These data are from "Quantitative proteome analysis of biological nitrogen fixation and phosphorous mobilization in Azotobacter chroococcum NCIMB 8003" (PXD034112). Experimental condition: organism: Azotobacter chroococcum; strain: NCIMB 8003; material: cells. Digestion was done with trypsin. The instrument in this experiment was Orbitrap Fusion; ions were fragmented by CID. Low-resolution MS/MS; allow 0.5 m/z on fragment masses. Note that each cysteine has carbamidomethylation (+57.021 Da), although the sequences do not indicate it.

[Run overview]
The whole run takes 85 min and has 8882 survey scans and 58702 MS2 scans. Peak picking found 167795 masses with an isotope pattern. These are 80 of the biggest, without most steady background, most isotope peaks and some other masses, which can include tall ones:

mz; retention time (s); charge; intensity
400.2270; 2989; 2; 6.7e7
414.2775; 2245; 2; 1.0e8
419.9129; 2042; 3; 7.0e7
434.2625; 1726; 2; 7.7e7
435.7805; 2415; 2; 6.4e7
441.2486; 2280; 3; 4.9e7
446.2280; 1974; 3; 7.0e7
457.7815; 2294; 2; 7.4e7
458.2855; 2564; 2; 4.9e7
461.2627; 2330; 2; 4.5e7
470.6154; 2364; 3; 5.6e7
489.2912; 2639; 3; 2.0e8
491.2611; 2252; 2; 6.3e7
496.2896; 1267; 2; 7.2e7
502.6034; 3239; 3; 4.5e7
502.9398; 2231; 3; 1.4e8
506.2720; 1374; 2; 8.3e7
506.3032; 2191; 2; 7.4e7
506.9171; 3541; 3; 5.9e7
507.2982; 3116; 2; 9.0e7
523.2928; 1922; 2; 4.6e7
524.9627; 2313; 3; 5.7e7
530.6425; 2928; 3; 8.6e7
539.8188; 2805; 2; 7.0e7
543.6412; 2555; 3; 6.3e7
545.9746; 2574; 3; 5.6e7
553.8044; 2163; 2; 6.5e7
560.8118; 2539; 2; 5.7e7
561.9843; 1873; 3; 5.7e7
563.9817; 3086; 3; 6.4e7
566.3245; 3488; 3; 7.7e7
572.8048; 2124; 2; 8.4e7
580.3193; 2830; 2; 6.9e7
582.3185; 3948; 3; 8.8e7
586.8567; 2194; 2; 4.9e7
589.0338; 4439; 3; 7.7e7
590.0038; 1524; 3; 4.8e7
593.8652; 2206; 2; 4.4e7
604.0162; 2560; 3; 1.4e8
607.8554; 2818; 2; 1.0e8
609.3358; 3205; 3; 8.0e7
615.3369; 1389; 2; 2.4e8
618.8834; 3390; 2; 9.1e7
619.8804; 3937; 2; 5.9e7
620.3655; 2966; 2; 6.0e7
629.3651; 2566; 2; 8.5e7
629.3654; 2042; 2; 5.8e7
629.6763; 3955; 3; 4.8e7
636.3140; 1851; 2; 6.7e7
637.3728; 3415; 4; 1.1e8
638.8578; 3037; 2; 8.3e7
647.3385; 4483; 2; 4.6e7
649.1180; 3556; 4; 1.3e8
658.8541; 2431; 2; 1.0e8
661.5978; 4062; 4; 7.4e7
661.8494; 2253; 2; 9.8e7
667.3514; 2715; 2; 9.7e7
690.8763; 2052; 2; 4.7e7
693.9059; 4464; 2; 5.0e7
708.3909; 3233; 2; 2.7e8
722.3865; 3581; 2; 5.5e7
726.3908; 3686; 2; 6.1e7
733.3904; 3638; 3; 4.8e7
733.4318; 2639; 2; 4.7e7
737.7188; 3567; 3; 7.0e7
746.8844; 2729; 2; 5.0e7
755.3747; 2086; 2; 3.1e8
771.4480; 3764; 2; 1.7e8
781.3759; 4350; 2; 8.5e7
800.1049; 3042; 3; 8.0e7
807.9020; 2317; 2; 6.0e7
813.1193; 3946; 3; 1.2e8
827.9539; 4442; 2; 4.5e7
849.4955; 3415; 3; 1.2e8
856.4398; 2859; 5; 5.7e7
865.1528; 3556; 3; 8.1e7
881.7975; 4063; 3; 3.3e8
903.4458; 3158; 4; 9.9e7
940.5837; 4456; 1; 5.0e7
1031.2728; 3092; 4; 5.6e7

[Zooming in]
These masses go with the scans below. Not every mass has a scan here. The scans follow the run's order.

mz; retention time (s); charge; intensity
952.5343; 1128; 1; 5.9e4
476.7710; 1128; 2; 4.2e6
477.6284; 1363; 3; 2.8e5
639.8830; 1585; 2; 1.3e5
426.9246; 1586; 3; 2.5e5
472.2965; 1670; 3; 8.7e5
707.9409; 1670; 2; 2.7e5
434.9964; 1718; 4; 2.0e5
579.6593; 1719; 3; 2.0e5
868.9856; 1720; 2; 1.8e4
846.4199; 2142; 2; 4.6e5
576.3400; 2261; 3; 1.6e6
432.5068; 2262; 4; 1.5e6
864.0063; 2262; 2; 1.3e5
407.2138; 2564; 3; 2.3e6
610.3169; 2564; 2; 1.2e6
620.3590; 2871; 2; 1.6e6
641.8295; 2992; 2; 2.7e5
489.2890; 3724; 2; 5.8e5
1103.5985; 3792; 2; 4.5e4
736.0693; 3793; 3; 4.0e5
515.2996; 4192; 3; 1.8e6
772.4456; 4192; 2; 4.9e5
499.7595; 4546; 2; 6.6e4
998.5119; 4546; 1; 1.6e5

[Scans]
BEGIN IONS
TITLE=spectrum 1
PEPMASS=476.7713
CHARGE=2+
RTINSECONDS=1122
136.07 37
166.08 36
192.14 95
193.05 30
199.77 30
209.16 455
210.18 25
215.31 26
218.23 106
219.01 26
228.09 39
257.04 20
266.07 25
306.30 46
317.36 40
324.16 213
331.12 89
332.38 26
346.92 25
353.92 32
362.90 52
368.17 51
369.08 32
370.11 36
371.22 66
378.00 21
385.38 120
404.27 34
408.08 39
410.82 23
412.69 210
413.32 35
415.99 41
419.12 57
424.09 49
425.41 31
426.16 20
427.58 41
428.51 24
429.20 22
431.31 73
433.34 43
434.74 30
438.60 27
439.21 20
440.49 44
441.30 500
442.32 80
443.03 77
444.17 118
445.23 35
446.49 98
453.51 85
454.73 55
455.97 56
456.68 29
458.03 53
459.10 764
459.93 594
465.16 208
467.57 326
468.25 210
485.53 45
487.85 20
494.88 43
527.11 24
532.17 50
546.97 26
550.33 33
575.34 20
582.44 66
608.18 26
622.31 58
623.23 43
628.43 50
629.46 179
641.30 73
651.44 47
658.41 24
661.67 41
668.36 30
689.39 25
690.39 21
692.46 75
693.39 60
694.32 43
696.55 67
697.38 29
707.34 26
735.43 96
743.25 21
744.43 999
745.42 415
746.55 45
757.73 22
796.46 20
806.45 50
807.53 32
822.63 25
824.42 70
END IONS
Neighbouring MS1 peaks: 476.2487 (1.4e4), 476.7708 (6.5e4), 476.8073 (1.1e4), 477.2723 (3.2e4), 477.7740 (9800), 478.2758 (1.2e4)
Call: AHDAQVIAK (0.98)
Peaks accounted for: 192.14 [b2-17], 209.16 [b2], 218.23 [y2], 324.16 [b3], 331.12 [y3], 413.32 [y4-17], 441.30 [y8^2], 467.57 [precursor-18^2], 622.31 [b6], 629.46 [y6], 735.43 [b7], 744.43 [y7], 745.42 [y7 isotope], 806.45 [b8], 807.53 [b8 isotope]

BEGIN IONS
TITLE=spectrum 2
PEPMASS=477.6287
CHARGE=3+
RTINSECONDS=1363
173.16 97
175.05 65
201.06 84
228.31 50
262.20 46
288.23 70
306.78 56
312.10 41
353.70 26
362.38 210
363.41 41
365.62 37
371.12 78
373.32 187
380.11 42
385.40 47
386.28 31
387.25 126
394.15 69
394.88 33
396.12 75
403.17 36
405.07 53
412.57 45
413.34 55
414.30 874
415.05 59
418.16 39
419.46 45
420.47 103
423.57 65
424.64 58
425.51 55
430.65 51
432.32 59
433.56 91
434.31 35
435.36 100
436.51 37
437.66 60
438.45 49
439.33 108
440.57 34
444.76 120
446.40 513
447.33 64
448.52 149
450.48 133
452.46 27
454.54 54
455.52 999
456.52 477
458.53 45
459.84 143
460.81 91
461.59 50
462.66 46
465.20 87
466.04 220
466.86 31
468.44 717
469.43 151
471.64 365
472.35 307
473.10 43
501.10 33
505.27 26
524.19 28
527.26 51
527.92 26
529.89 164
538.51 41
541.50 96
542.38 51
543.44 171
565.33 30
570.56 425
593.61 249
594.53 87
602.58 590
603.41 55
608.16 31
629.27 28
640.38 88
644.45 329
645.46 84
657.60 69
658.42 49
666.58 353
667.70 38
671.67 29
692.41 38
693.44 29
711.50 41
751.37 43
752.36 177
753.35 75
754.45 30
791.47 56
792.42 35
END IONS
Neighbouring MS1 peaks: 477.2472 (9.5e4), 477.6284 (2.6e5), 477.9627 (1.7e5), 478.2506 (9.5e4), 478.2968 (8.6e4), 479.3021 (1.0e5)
Call: VKKGQVM(ox)TAVVVR (0.99)
Peaks accounted for: 373.32 [y3], 413.34 [b4], 444.76 [b8^2 or y12^3], 472.35 [y4], 541.50 [b5], 543.44 [y5], 570.56 [b11-18^2], 593.61 [y11-18^2], 602.58 [y11^2], 640.38 [b6], 644.45 [y6], 645.46 [y6 isotope], 666.58 [y12^2], 791.47 [y7], 792.42 [y7 isotope]

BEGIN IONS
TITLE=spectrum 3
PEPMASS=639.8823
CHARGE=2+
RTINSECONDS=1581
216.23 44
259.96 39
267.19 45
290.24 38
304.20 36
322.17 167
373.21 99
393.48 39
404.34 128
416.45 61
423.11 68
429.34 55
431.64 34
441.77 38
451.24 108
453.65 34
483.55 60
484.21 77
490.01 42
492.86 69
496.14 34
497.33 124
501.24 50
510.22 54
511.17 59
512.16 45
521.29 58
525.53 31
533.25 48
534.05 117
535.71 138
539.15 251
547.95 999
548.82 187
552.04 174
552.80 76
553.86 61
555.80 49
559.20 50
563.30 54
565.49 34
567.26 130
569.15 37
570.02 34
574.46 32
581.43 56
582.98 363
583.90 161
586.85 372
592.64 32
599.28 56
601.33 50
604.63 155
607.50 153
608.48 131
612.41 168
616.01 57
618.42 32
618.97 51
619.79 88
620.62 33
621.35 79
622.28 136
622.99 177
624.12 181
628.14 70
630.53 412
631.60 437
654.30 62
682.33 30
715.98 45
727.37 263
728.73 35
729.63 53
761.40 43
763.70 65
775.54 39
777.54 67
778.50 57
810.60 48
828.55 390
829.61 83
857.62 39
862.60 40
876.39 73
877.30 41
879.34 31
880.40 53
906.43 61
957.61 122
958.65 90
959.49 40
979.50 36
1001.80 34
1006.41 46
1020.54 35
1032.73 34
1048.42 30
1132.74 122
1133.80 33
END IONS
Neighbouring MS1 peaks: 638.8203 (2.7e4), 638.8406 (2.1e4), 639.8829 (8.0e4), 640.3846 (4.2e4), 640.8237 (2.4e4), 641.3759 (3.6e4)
Call: IAHETPEKILK (0.99)
Peaks accounted for: 304.20 [b3-18], 322.17 [b3], 373.21 [y3], 451.24 [b4], 547.95 [y9^2], 612.41 [y5-18], 630.53 [y5], 727.37 [y6], 810.60 [y7-18], 828.55 [y7], 829.61 [y7 isotope], 906.43 [b8], 957.61 [y8], 958.65 [y8 isotope], 1132.74 [b10], 1133.80 [b10 isotope]

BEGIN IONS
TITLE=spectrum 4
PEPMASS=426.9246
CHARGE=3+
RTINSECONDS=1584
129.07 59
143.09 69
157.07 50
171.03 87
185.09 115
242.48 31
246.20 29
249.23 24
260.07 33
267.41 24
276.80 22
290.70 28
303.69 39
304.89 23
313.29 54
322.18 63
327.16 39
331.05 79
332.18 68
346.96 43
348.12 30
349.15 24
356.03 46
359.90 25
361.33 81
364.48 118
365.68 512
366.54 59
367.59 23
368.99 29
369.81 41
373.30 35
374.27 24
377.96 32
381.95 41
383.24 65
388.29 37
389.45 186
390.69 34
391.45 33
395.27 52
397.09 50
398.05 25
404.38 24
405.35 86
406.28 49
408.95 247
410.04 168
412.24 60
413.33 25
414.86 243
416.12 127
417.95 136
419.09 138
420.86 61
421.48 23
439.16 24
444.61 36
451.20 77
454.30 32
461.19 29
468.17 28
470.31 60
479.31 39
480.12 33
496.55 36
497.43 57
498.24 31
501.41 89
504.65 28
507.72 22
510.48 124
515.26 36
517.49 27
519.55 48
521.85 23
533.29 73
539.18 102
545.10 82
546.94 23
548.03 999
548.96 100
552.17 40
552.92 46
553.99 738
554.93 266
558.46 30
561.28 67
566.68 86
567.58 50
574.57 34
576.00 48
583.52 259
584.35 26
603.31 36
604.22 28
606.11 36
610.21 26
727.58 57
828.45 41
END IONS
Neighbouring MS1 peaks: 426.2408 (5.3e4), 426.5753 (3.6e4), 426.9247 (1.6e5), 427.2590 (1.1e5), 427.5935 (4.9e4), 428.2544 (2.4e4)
The same neutral mass as scan 3, at another charge and at about the same time. The peaks in common include scan 3's b3, b4, y3, y7 and y9^2.
Call: IAHETPEKILK (0.99)
Peaks accounted for: 185.09 [b2], 322.18 [b3], 364.48 [y6^2], 365.68 [y9^3], 373.30 [y3], 389.45 [y10^3 or b7^2], 414.86 [y7^2], 451.20 [b4], 501.41 [y4], 510.48 [b9^2], 548.03 [y9^2], 552.17 [b5], 566.68 [b10^2], 583.52 [y10^2], 828.45 [y7]

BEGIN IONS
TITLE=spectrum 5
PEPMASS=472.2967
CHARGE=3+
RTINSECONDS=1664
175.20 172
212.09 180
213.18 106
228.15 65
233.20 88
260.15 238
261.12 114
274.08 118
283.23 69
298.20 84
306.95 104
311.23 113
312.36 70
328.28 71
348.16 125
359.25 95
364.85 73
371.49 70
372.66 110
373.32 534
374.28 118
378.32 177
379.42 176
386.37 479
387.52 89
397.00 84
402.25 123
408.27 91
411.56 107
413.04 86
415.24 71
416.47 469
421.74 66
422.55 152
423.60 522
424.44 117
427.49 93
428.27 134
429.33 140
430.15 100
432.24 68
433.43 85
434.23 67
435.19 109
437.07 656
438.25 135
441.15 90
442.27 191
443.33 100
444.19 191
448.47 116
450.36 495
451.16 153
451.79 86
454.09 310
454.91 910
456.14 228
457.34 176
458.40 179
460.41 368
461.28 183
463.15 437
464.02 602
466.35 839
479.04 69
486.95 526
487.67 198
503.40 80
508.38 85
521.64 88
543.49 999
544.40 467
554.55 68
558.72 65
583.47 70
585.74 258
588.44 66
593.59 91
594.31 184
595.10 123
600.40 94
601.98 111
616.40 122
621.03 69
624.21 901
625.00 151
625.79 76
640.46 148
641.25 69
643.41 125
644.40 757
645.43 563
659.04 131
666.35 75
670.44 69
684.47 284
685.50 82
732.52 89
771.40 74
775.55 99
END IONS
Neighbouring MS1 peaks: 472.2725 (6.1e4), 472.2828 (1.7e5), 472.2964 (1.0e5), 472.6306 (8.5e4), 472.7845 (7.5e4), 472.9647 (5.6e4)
Compared with scan 2, this peptide measures about 16.00 Da lighter. Shared peaks include scan 2's b6, y3, y5 and y6. Moved by the same mass, divided by the ion's charge: that scan's y7 to 775.55, y11^2 to 594.31.
Call: VKKGQVMTAVVVR (0.99)
Peaks accounted for: 175.20 [y1], 228.15 [b2], 274.08 [y2], 328.28 [a3], 373.32 [y3], 374.28 [y3 isotope], 386.37 [b7^2], 437.07 [b8^2], 466.35 [precursor-18^3], 543.49 [y5], 544.40 [y5 isotope], 594.31 [y11^2], 621.03 [b12^2], 640.46 [b6], 644.40 [y6], 771.40 [b7], 775.55 [y7]

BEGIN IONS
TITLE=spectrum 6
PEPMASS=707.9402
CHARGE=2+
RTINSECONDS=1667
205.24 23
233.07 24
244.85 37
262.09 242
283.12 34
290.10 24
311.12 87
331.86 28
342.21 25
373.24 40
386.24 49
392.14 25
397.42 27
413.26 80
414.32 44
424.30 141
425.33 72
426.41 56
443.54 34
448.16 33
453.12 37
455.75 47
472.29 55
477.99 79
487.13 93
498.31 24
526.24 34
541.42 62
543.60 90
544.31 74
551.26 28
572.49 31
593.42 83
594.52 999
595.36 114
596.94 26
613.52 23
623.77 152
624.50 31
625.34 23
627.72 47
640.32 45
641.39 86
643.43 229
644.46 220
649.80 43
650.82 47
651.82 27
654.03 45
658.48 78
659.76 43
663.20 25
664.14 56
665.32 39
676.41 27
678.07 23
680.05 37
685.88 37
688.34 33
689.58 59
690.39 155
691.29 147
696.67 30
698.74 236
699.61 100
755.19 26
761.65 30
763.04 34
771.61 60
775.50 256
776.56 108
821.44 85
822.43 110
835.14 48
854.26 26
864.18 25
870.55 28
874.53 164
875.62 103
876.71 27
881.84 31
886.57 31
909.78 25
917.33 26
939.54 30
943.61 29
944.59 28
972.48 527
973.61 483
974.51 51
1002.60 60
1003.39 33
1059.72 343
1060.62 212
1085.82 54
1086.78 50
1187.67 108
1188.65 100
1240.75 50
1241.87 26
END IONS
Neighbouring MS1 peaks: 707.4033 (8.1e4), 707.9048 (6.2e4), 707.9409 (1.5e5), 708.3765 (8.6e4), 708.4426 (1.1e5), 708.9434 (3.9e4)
The same neutral mass as scan 5, at another charge and at about the same time. Shared peaks include scan 5's b7, y3, y5, y6, y7 and y11^2.
Call: VKKGQVMTAVVVR (0.99)
Peaks accounted for: 373.24 [y3], 413.26 [b4], 541.42 [b5], 543.60 [y5], 594.52 [y11^2], 644.46 [y6], 698.74 [precursor-18^2], 771.61 [b7], 775.50 [y7], 776.56 [y7 isotope], 874.53 [y8], 875.62 [y8 isotope], 943.61 [b9], 1002.60 [y9], 1059.72 [y10], 1060.62 [y10 isotope], 1187.67 [y11], 1188.65 [y11 isotope], 1240.75 [b12], 1241.87 [b12 isotope]

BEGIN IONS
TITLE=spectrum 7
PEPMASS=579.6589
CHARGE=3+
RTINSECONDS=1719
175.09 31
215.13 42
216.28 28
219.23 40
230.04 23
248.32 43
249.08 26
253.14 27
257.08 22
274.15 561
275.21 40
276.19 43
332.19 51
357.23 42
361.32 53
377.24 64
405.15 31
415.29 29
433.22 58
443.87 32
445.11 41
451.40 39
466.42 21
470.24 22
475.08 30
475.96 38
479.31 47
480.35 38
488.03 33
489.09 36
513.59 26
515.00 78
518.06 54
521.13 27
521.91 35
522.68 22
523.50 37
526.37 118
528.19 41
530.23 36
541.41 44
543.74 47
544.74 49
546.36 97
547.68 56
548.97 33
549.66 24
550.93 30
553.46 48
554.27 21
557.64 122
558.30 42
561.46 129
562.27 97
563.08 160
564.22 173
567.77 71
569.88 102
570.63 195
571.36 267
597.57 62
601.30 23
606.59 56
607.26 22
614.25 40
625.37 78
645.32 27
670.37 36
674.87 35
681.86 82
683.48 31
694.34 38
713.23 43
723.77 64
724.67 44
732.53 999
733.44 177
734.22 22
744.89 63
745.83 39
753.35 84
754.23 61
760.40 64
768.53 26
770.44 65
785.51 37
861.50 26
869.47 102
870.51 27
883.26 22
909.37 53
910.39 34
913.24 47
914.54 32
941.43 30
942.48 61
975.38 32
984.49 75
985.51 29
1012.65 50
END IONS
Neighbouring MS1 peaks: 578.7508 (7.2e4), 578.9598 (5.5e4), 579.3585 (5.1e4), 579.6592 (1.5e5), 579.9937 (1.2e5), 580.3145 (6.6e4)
Call: LRDSQLGVDKVHDVR (0.99)
Peaks accounted for: 175.09 [y1], 274.15 [y2], 526.37 [y4], 625.37 [y5], 732.53 [b13^2], 753.35 [y6], 770.44 [b7], 869.47 [b8], 870.51 [b8 isotope], 984.49 [b9], 985.51 [b9 isotope]

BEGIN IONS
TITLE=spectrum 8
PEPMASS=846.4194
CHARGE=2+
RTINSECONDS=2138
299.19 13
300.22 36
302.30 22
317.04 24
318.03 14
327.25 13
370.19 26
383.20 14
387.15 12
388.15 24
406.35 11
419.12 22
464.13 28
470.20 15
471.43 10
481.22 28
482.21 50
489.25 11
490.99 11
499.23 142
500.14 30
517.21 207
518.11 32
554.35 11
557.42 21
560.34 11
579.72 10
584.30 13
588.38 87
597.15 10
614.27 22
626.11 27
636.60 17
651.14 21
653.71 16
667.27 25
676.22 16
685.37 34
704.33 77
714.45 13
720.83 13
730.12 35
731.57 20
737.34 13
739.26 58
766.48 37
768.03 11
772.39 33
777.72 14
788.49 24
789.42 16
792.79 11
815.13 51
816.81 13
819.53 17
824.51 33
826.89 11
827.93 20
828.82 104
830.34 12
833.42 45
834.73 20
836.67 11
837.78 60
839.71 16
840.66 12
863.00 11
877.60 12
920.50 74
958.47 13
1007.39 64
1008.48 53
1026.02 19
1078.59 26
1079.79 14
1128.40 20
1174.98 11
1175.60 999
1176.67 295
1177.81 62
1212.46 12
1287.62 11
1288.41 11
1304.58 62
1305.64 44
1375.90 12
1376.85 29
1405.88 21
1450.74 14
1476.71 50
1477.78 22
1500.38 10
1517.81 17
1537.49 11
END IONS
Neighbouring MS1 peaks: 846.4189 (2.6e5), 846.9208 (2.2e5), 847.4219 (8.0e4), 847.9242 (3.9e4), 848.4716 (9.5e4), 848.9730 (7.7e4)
Call: SQTAEPASSEDTTVIR (0.99)
Peaks accounted for: 300.22 [b3-17], 317.04 [b3], 388.15 [b4], 499.23 [b5-18], 517.21 [b5], 518.11 [b5 isotope], 588.38 [y11^2], 614.27 [b6], 667.27 [b7-18], 685.37 [b7], 704.33 [y6], 772.39 [b8], 833.42 [y7], 920.50 [y8], 1007.39 [y9], 1078.59 [y10], 1079.79 [y10 isotope], 1175.60 [y11], 1176.67 [y11 isotope], 1304.58 [y12], 1476.71 [y14], 1477.78 [y14 isotope]

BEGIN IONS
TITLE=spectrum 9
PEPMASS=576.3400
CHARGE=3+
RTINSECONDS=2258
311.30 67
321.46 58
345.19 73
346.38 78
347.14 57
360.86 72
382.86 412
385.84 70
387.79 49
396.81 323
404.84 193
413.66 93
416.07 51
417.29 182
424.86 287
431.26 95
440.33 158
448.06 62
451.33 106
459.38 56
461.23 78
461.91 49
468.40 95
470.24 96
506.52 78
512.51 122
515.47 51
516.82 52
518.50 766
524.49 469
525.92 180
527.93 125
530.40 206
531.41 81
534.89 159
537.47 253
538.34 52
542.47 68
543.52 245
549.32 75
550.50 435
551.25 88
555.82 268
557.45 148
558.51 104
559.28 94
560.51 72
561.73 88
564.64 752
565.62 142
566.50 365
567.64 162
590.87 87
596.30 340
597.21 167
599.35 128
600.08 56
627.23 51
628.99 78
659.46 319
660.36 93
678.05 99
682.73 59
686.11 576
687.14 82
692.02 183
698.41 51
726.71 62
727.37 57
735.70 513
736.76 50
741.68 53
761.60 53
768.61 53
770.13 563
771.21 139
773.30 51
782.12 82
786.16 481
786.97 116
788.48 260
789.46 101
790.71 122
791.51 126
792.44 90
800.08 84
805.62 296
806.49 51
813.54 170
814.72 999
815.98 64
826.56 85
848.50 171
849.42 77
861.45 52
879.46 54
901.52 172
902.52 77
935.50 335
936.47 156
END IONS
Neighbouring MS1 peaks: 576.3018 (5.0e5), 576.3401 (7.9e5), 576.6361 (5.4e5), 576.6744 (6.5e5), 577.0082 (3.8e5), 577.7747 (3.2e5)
Call: VGTVNRAQLEEIAKAK (0.99)
Peaks accounted for: 346.38 [y3], 417.29 [y4], 451.33 [y8^2], 470.24 [b9^2], 515.47 [y9^2], 524.49 [y14^3], 530.40 [y5], 531.41 [y5 isotope], 534.89 [b10^2], 599.35 [b11^2 or a6], 627.23 [b6], 628.99 [y11^2], 659.46 [y6], 660.36 [y6 isotope], 686.11 [y12^2], 698.41 [b7], 735.70 [y13^2], 786.16 [y14^2], 788.48 [y7], 789.46 [y7 isotope], 814.72 [y15^2], 826.56 [b8], 901.52 [y8], 902.52 [y8 isotope]

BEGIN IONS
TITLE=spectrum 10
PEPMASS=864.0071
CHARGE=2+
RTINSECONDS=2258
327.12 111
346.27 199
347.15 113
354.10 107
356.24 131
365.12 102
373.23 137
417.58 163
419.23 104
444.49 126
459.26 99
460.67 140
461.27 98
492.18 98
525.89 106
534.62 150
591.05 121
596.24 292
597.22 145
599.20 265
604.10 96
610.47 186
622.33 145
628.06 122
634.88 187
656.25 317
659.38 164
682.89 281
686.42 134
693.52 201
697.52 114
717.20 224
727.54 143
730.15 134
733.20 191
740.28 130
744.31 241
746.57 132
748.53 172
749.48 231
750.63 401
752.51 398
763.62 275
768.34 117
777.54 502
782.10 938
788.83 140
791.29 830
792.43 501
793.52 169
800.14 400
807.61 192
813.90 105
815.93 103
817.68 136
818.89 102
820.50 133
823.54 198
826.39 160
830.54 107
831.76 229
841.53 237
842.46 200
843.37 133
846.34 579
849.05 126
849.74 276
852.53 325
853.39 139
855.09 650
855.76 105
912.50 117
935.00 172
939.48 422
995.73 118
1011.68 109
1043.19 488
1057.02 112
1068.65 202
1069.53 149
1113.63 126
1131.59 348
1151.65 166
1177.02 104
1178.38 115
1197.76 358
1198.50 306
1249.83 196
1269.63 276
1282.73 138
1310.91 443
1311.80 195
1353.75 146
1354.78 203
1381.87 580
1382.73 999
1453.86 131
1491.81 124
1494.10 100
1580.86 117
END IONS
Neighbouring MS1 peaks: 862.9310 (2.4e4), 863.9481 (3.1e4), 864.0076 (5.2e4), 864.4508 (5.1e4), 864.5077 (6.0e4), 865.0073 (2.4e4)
The same neutral mass as scan 9, in a different charge state and at about the same time. Recurring here: that scan's b8, y3, y4 and y6.
Call: VGTVNRAQLEEIAKAK (0.90)
Peaks accounted for: 346.27 [y3], 417.58 [y4], 610.47 [b6-17], 656.25 [b12^2], 659.38 [y6], 791.29 [b15^2], 826.39 [b8], 855.09 [precursor-18^2], 939.48 [b9], 1011.68 [y9-18], 1068.65 [b10], 1069.53 [b10 isotope], 1197.76 [b11], 1310.91 [b12], 1311.80 [b12 isotope], 1381.87 [b13], 1580.86 [b15]

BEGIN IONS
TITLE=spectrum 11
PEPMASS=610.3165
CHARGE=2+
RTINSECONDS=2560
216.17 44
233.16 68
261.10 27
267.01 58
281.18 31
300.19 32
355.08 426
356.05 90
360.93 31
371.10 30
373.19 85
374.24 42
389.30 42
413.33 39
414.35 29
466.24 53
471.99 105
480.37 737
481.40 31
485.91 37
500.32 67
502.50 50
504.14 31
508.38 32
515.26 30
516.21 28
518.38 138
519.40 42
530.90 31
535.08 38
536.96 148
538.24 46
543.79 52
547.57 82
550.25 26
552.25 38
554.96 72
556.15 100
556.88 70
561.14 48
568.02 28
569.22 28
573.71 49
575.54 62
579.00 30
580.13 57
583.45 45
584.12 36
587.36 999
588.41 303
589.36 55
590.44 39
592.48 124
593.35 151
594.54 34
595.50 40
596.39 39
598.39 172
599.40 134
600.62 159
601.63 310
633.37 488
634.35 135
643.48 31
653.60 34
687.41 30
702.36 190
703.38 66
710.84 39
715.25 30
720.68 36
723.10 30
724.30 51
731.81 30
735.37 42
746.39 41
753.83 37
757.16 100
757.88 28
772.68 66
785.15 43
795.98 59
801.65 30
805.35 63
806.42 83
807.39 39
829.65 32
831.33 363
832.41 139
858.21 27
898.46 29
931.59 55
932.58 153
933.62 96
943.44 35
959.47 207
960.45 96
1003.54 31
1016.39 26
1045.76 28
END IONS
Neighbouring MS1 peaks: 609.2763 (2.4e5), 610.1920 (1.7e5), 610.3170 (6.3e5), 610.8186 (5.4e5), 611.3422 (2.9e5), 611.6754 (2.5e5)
Call: FLKEDPWER (0.90)
Peaks accounted for: 233.16 [a2], 261.10 [b2], 389.30 [b3], 480.37 [y7^2], 500.32 [b4-18], 518.38 [b4], 519.40 [b4 isotope], 536.96 [y8^2], 587.36 [y4], 588.41 [y4 isotope], 601.63 [precursor-18^2], 633.37 [b5], 634.35 [b5 isotope], 702.36 [y5], 703.38 [y5 isotope], 831.33 [y6], 832.41 [y6 isotope], 898.46 [b7-18], 959.47 [y7], 960.45 [y7 isotope]

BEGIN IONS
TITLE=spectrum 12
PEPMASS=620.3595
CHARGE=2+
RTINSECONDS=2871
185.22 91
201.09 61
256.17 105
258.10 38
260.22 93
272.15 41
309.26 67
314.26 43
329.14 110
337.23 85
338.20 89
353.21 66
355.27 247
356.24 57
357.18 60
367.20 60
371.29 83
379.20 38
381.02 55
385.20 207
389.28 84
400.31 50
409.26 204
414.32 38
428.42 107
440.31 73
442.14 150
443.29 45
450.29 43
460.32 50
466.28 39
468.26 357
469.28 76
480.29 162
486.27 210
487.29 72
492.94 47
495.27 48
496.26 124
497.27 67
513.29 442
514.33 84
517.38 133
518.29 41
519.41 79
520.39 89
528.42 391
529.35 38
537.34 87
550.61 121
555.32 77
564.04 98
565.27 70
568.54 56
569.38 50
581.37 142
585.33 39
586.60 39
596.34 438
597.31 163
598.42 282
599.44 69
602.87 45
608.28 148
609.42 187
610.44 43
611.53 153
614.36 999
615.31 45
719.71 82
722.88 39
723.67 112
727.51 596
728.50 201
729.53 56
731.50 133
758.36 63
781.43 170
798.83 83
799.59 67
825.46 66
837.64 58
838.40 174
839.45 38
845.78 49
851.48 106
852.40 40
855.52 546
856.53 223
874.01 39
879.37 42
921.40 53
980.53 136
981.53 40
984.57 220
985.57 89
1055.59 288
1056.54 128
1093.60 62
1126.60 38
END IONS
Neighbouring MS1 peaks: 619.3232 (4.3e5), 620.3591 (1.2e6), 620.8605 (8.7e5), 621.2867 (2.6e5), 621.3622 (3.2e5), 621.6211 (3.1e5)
Call: LAAEQIPGAELK (0.99)
Peaks accounted for: 185.22 [b2], 256.17 [b3], 260.22 [y2], 357.18 [a4], 367.20 [b4-18], 371.29 [y3-18], 385.20 [b4], 389.28 [y3], 428.42 [y8^2], 460.32 [y4], 495.27 [b5-18], 496.26 [b5-17], 513.29 [b5], 514.33 [b5 isotope], 517.38 [y5], 518.29 [y5 isotope], 528.42 [y10^2], 564.04 [y11^2], 598.42 [a6], 608.28 [b6-18], 609.42 [b6-17], 610.44 [b6-17 isotope], 611.53 [precursor-18^2], 614.36 [y6], 615.31 [y6 isotope], 727.51 [y7], 728.50 [y7 isotope], 851.48 [b9], 852.40 [b9 isotope], 855.52 [y8], 856.53 [y8 isotope], 980.53 [b10], 981.53 [b10 isotope], 984.57 [y9], 985.57 [y9 isotope], 1055.59 [y10], 1056.54 [y10 isotope], 1093.60 [b11], 1126.60 [y11]

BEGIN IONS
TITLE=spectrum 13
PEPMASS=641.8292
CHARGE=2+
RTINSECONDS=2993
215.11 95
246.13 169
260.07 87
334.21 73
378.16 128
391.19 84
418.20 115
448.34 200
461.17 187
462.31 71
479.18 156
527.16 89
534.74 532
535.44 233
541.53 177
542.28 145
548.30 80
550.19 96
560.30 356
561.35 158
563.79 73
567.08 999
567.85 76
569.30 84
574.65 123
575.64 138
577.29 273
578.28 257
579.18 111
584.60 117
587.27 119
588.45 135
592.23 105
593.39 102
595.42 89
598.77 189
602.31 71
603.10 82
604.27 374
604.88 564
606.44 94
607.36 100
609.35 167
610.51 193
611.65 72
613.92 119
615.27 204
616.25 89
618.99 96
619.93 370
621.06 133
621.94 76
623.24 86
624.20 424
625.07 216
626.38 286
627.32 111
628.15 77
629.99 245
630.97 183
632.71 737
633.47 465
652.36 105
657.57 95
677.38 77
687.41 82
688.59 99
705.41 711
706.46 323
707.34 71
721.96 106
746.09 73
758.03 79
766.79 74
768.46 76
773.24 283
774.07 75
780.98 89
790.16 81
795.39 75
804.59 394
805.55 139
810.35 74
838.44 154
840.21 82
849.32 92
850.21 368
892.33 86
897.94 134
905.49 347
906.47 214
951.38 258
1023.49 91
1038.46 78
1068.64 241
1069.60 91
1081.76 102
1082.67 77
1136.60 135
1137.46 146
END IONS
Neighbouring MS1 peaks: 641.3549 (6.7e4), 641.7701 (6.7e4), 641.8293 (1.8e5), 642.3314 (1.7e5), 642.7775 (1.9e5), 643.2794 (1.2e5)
Call: VDYTVQEGMLK (0.99)
Peaks accounted for: 215.11 [b2], 260.07 [y2], 378.16 [b3], 391.19 [y3], 448.34 [y4], 461.17 [b4-18], 462.31 [b4-18 isotope], 479.18 [b4], 534.74 [y9^2], 560.30 [b5-18 or y5-17], 577.29 [y5], 632.71 [precursor-18^2], 687.41 [y6-18], 705.41 [y6], 804.59 [y7], 805.55 [y7 isotope], 892.33 [b8], 905.49 [y8], 906.47 [y8 isotope], 1023.49 [b9], 1068.64 [y9], 1069.60 [y9 isotope], 1136.60 [b10]

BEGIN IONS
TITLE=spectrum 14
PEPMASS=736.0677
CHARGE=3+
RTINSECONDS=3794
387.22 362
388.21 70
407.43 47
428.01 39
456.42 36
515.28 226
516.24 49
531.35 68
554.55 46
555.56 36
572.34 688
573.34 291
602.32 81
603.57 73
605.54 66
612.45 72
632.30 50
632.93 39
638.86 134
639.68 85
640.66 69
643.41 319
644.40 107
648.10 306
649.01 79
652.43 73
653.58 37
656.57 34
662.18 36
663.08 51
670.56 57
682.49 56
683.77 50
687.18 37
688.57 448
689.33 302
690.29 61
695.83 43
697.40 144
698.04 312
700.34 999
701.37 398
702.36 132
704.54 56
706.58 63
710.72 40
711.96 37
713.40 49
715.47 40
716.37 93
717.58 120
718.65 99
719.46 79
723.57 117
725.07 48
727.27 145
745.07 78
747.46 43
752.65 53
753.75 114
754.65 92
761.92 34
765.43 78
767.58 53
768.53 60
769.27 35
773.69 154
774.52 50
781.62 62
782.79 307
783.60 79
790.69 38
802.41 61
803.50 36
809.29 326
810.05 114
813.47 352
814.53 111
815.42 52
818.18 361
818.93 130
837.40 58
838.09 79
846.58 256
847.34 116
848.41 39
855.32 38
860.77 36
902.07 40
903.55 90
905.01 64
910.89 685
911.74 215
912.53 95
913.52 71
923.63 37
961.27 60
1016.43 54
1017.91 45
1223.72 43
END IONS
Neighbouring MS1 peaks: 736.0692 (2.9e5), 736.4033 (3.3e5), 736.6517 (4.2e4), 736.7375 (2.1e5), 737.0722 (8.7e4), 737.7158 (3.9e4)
Call: ATIPELHGAYGLAVIGAGQPDR (0.99)
Peaks accounted for: 387.22 [y3], 388.21 [y3 isotope], 515.28 [y4], 516.24 [y4 isotope], 572.34 [y5], 573.34 [y5 isotope], 638.86 [b13-18^2], 643.41 [y6], 644.40 [y6 isotope], 648.10 [b13^2], 688.57 [b14-18^2], 697.40 [b14^2], 700.34 [y7], 701.37 [y7 isotope], 753.75 [b15^2], 773.69 [b16-18^2], 782.79 [b16^2], 813.47 [y8], 814.53 [y8 isotope], 818.18 [b17^2], 846.58 [b18^2], 903.55 [y18-18^2], 910.89 [b19^2], 1223.72 [b12]

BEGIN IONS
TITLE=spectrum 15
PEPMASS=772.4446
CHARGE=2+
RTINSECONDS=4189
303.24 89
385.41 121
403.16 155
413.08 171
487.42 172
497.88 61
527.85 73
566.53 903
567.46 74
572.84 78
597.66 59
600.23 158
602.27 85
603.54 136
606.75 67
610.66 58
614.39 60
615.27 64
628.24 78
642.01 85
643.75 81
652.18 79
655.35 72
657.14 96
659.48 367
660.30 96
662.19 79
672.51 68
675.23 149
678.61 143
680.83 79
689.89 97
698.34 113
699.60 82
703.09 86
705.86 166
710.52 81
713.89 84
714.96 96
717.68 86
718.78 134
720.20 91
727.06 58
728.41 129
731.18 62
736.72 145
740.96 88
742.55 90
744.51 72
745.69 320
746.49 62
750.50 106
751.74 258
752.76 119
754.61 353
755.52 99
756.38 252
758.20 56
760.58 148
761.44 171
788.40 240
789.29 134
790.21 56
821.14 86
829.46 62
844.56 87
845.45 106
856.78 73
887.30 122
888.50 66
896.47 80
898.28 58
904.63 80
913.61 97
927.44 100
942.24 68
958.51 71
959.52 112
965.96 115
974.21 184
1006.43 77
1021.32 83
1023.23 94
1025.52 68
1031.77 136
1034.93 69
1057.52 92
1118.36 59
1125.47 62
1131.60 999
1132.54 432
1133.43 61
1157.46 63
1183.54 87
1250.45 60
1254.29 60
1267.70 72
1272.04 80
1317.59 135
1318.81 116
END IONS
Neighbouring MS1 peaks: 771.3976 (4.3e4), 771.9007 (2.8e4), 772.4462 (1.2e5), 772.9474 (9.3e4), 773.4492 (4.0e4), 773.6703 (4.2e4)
Call: LLGEPFVWDALKR (0.99)
Peaks accounted for: 303.24 [y2], 413.08 [b4], 487.42 [y4], 566.53 [y9^2], 602.27 [y5], 659.48 [y11^2], 728.41 [a7], 756.38 [b7], 788.40 [y6], 789.29 [y6 isotope], 1057.52 [b9], 1131.60 [y9], 1132.54 [y9 isotope], 1317.59 [y11]

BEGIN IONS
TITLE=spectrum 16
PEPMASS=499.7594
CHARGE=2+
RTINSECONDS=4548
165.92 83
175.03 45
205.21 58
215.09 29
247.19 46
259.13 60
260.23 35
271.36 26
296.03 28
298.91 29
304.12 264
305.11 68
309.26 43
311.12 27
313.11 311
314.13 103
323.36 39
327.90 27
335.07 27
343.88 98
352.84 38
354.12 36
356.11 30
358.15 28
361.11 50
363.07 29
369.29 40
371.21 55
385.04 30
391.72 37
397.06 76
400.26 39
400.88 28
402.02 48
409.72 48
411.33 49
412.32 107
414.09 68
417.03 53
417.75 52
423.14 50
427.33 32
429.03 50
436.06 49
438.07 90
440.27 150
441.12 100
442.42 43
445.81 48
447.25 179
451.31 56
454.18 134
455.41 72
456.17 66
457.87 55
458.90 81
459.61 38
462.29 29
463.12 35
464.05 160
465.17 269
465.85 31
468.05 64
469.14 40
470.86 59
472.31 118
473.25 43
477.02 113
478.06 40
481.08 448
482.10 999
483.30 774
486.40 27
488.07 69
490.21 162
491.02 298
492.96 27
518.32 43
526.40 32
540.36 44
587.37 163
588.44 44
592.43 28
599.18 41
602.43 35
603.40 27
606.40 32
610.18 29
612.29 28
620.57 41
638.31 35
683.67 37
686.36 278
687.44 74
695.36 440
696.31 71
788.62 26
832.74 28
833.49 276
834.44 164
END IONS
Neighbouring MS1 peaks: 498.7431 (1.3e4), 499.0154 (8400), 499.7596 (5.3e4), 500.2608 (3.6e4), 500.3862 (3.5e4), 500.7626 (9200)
Call: FGVPADVFF (0.90)
Peaks accounted for: 165.92 [y1], 205.21 [b2], 304.12 [b3], 313.11 [y2], 412.32 [y3], 454.18 [b5-18], 472.31 [b5], 473.25 [b5 isotope], 491.02 [precursor-18^2], 587.37 [b6], 588.44 [b6 isotope], 686.36 [b7], 687.44 [b7 isotope], 695.36 [y6], 696.31 [y6 isotope], 833.49 [b8], 834.44 [b8 isotope]

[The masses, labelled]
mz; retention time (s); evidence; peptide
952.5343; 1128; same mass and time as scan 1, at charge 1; AHDAQVIAK
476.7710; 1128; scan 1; AHDAQVIAK
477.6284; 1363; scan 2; VKKGQVM(ox)TAVVVR
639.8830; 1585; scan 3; IAHETPEKILK
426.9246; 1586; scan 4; IAHETPEKILK
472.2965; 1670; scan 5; VKKGQVMTAVVVR
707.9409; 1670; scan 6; VKKGQVMTAVVVR
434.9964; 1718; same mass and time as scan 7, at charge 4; LRDSQLGVDKVHDVR
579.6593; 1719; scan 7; LRDSQLGVDKVHDVR
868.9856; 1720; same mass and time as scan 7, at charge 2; LRDSQLGVDKVHDVR
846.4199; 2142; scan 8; SQTAEPASSEDTTVIR
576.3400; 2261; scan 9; VGTVNRAQLEEIAKAK
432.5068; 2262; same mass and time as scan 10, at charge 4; VGTVNRAQLEEIAKAK
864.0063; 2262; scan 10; VGTVNRAQLEEIAKAK
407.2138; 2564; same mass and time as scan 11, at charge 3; FLKEDPWER
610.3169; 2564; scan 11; FLKEDPWER
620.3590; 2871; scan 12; LAAEQIPGAELK
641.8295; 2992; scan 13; VDYTVQEGMLK
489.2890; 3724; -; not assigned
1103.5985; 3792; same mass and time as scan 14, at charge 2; ATIPELHGAYGLAVIGAGQPDR
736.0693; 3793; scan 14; ATIPELHGAYGLAVIGAGQPDR
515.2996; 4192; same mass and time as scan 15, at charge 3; LLGEPFVWDALKR
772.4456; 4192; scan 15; LLGEPFVWDALKR
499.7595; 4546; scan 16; FGVPADVFF
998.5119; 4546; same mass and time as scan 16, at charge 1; FGVPADVFF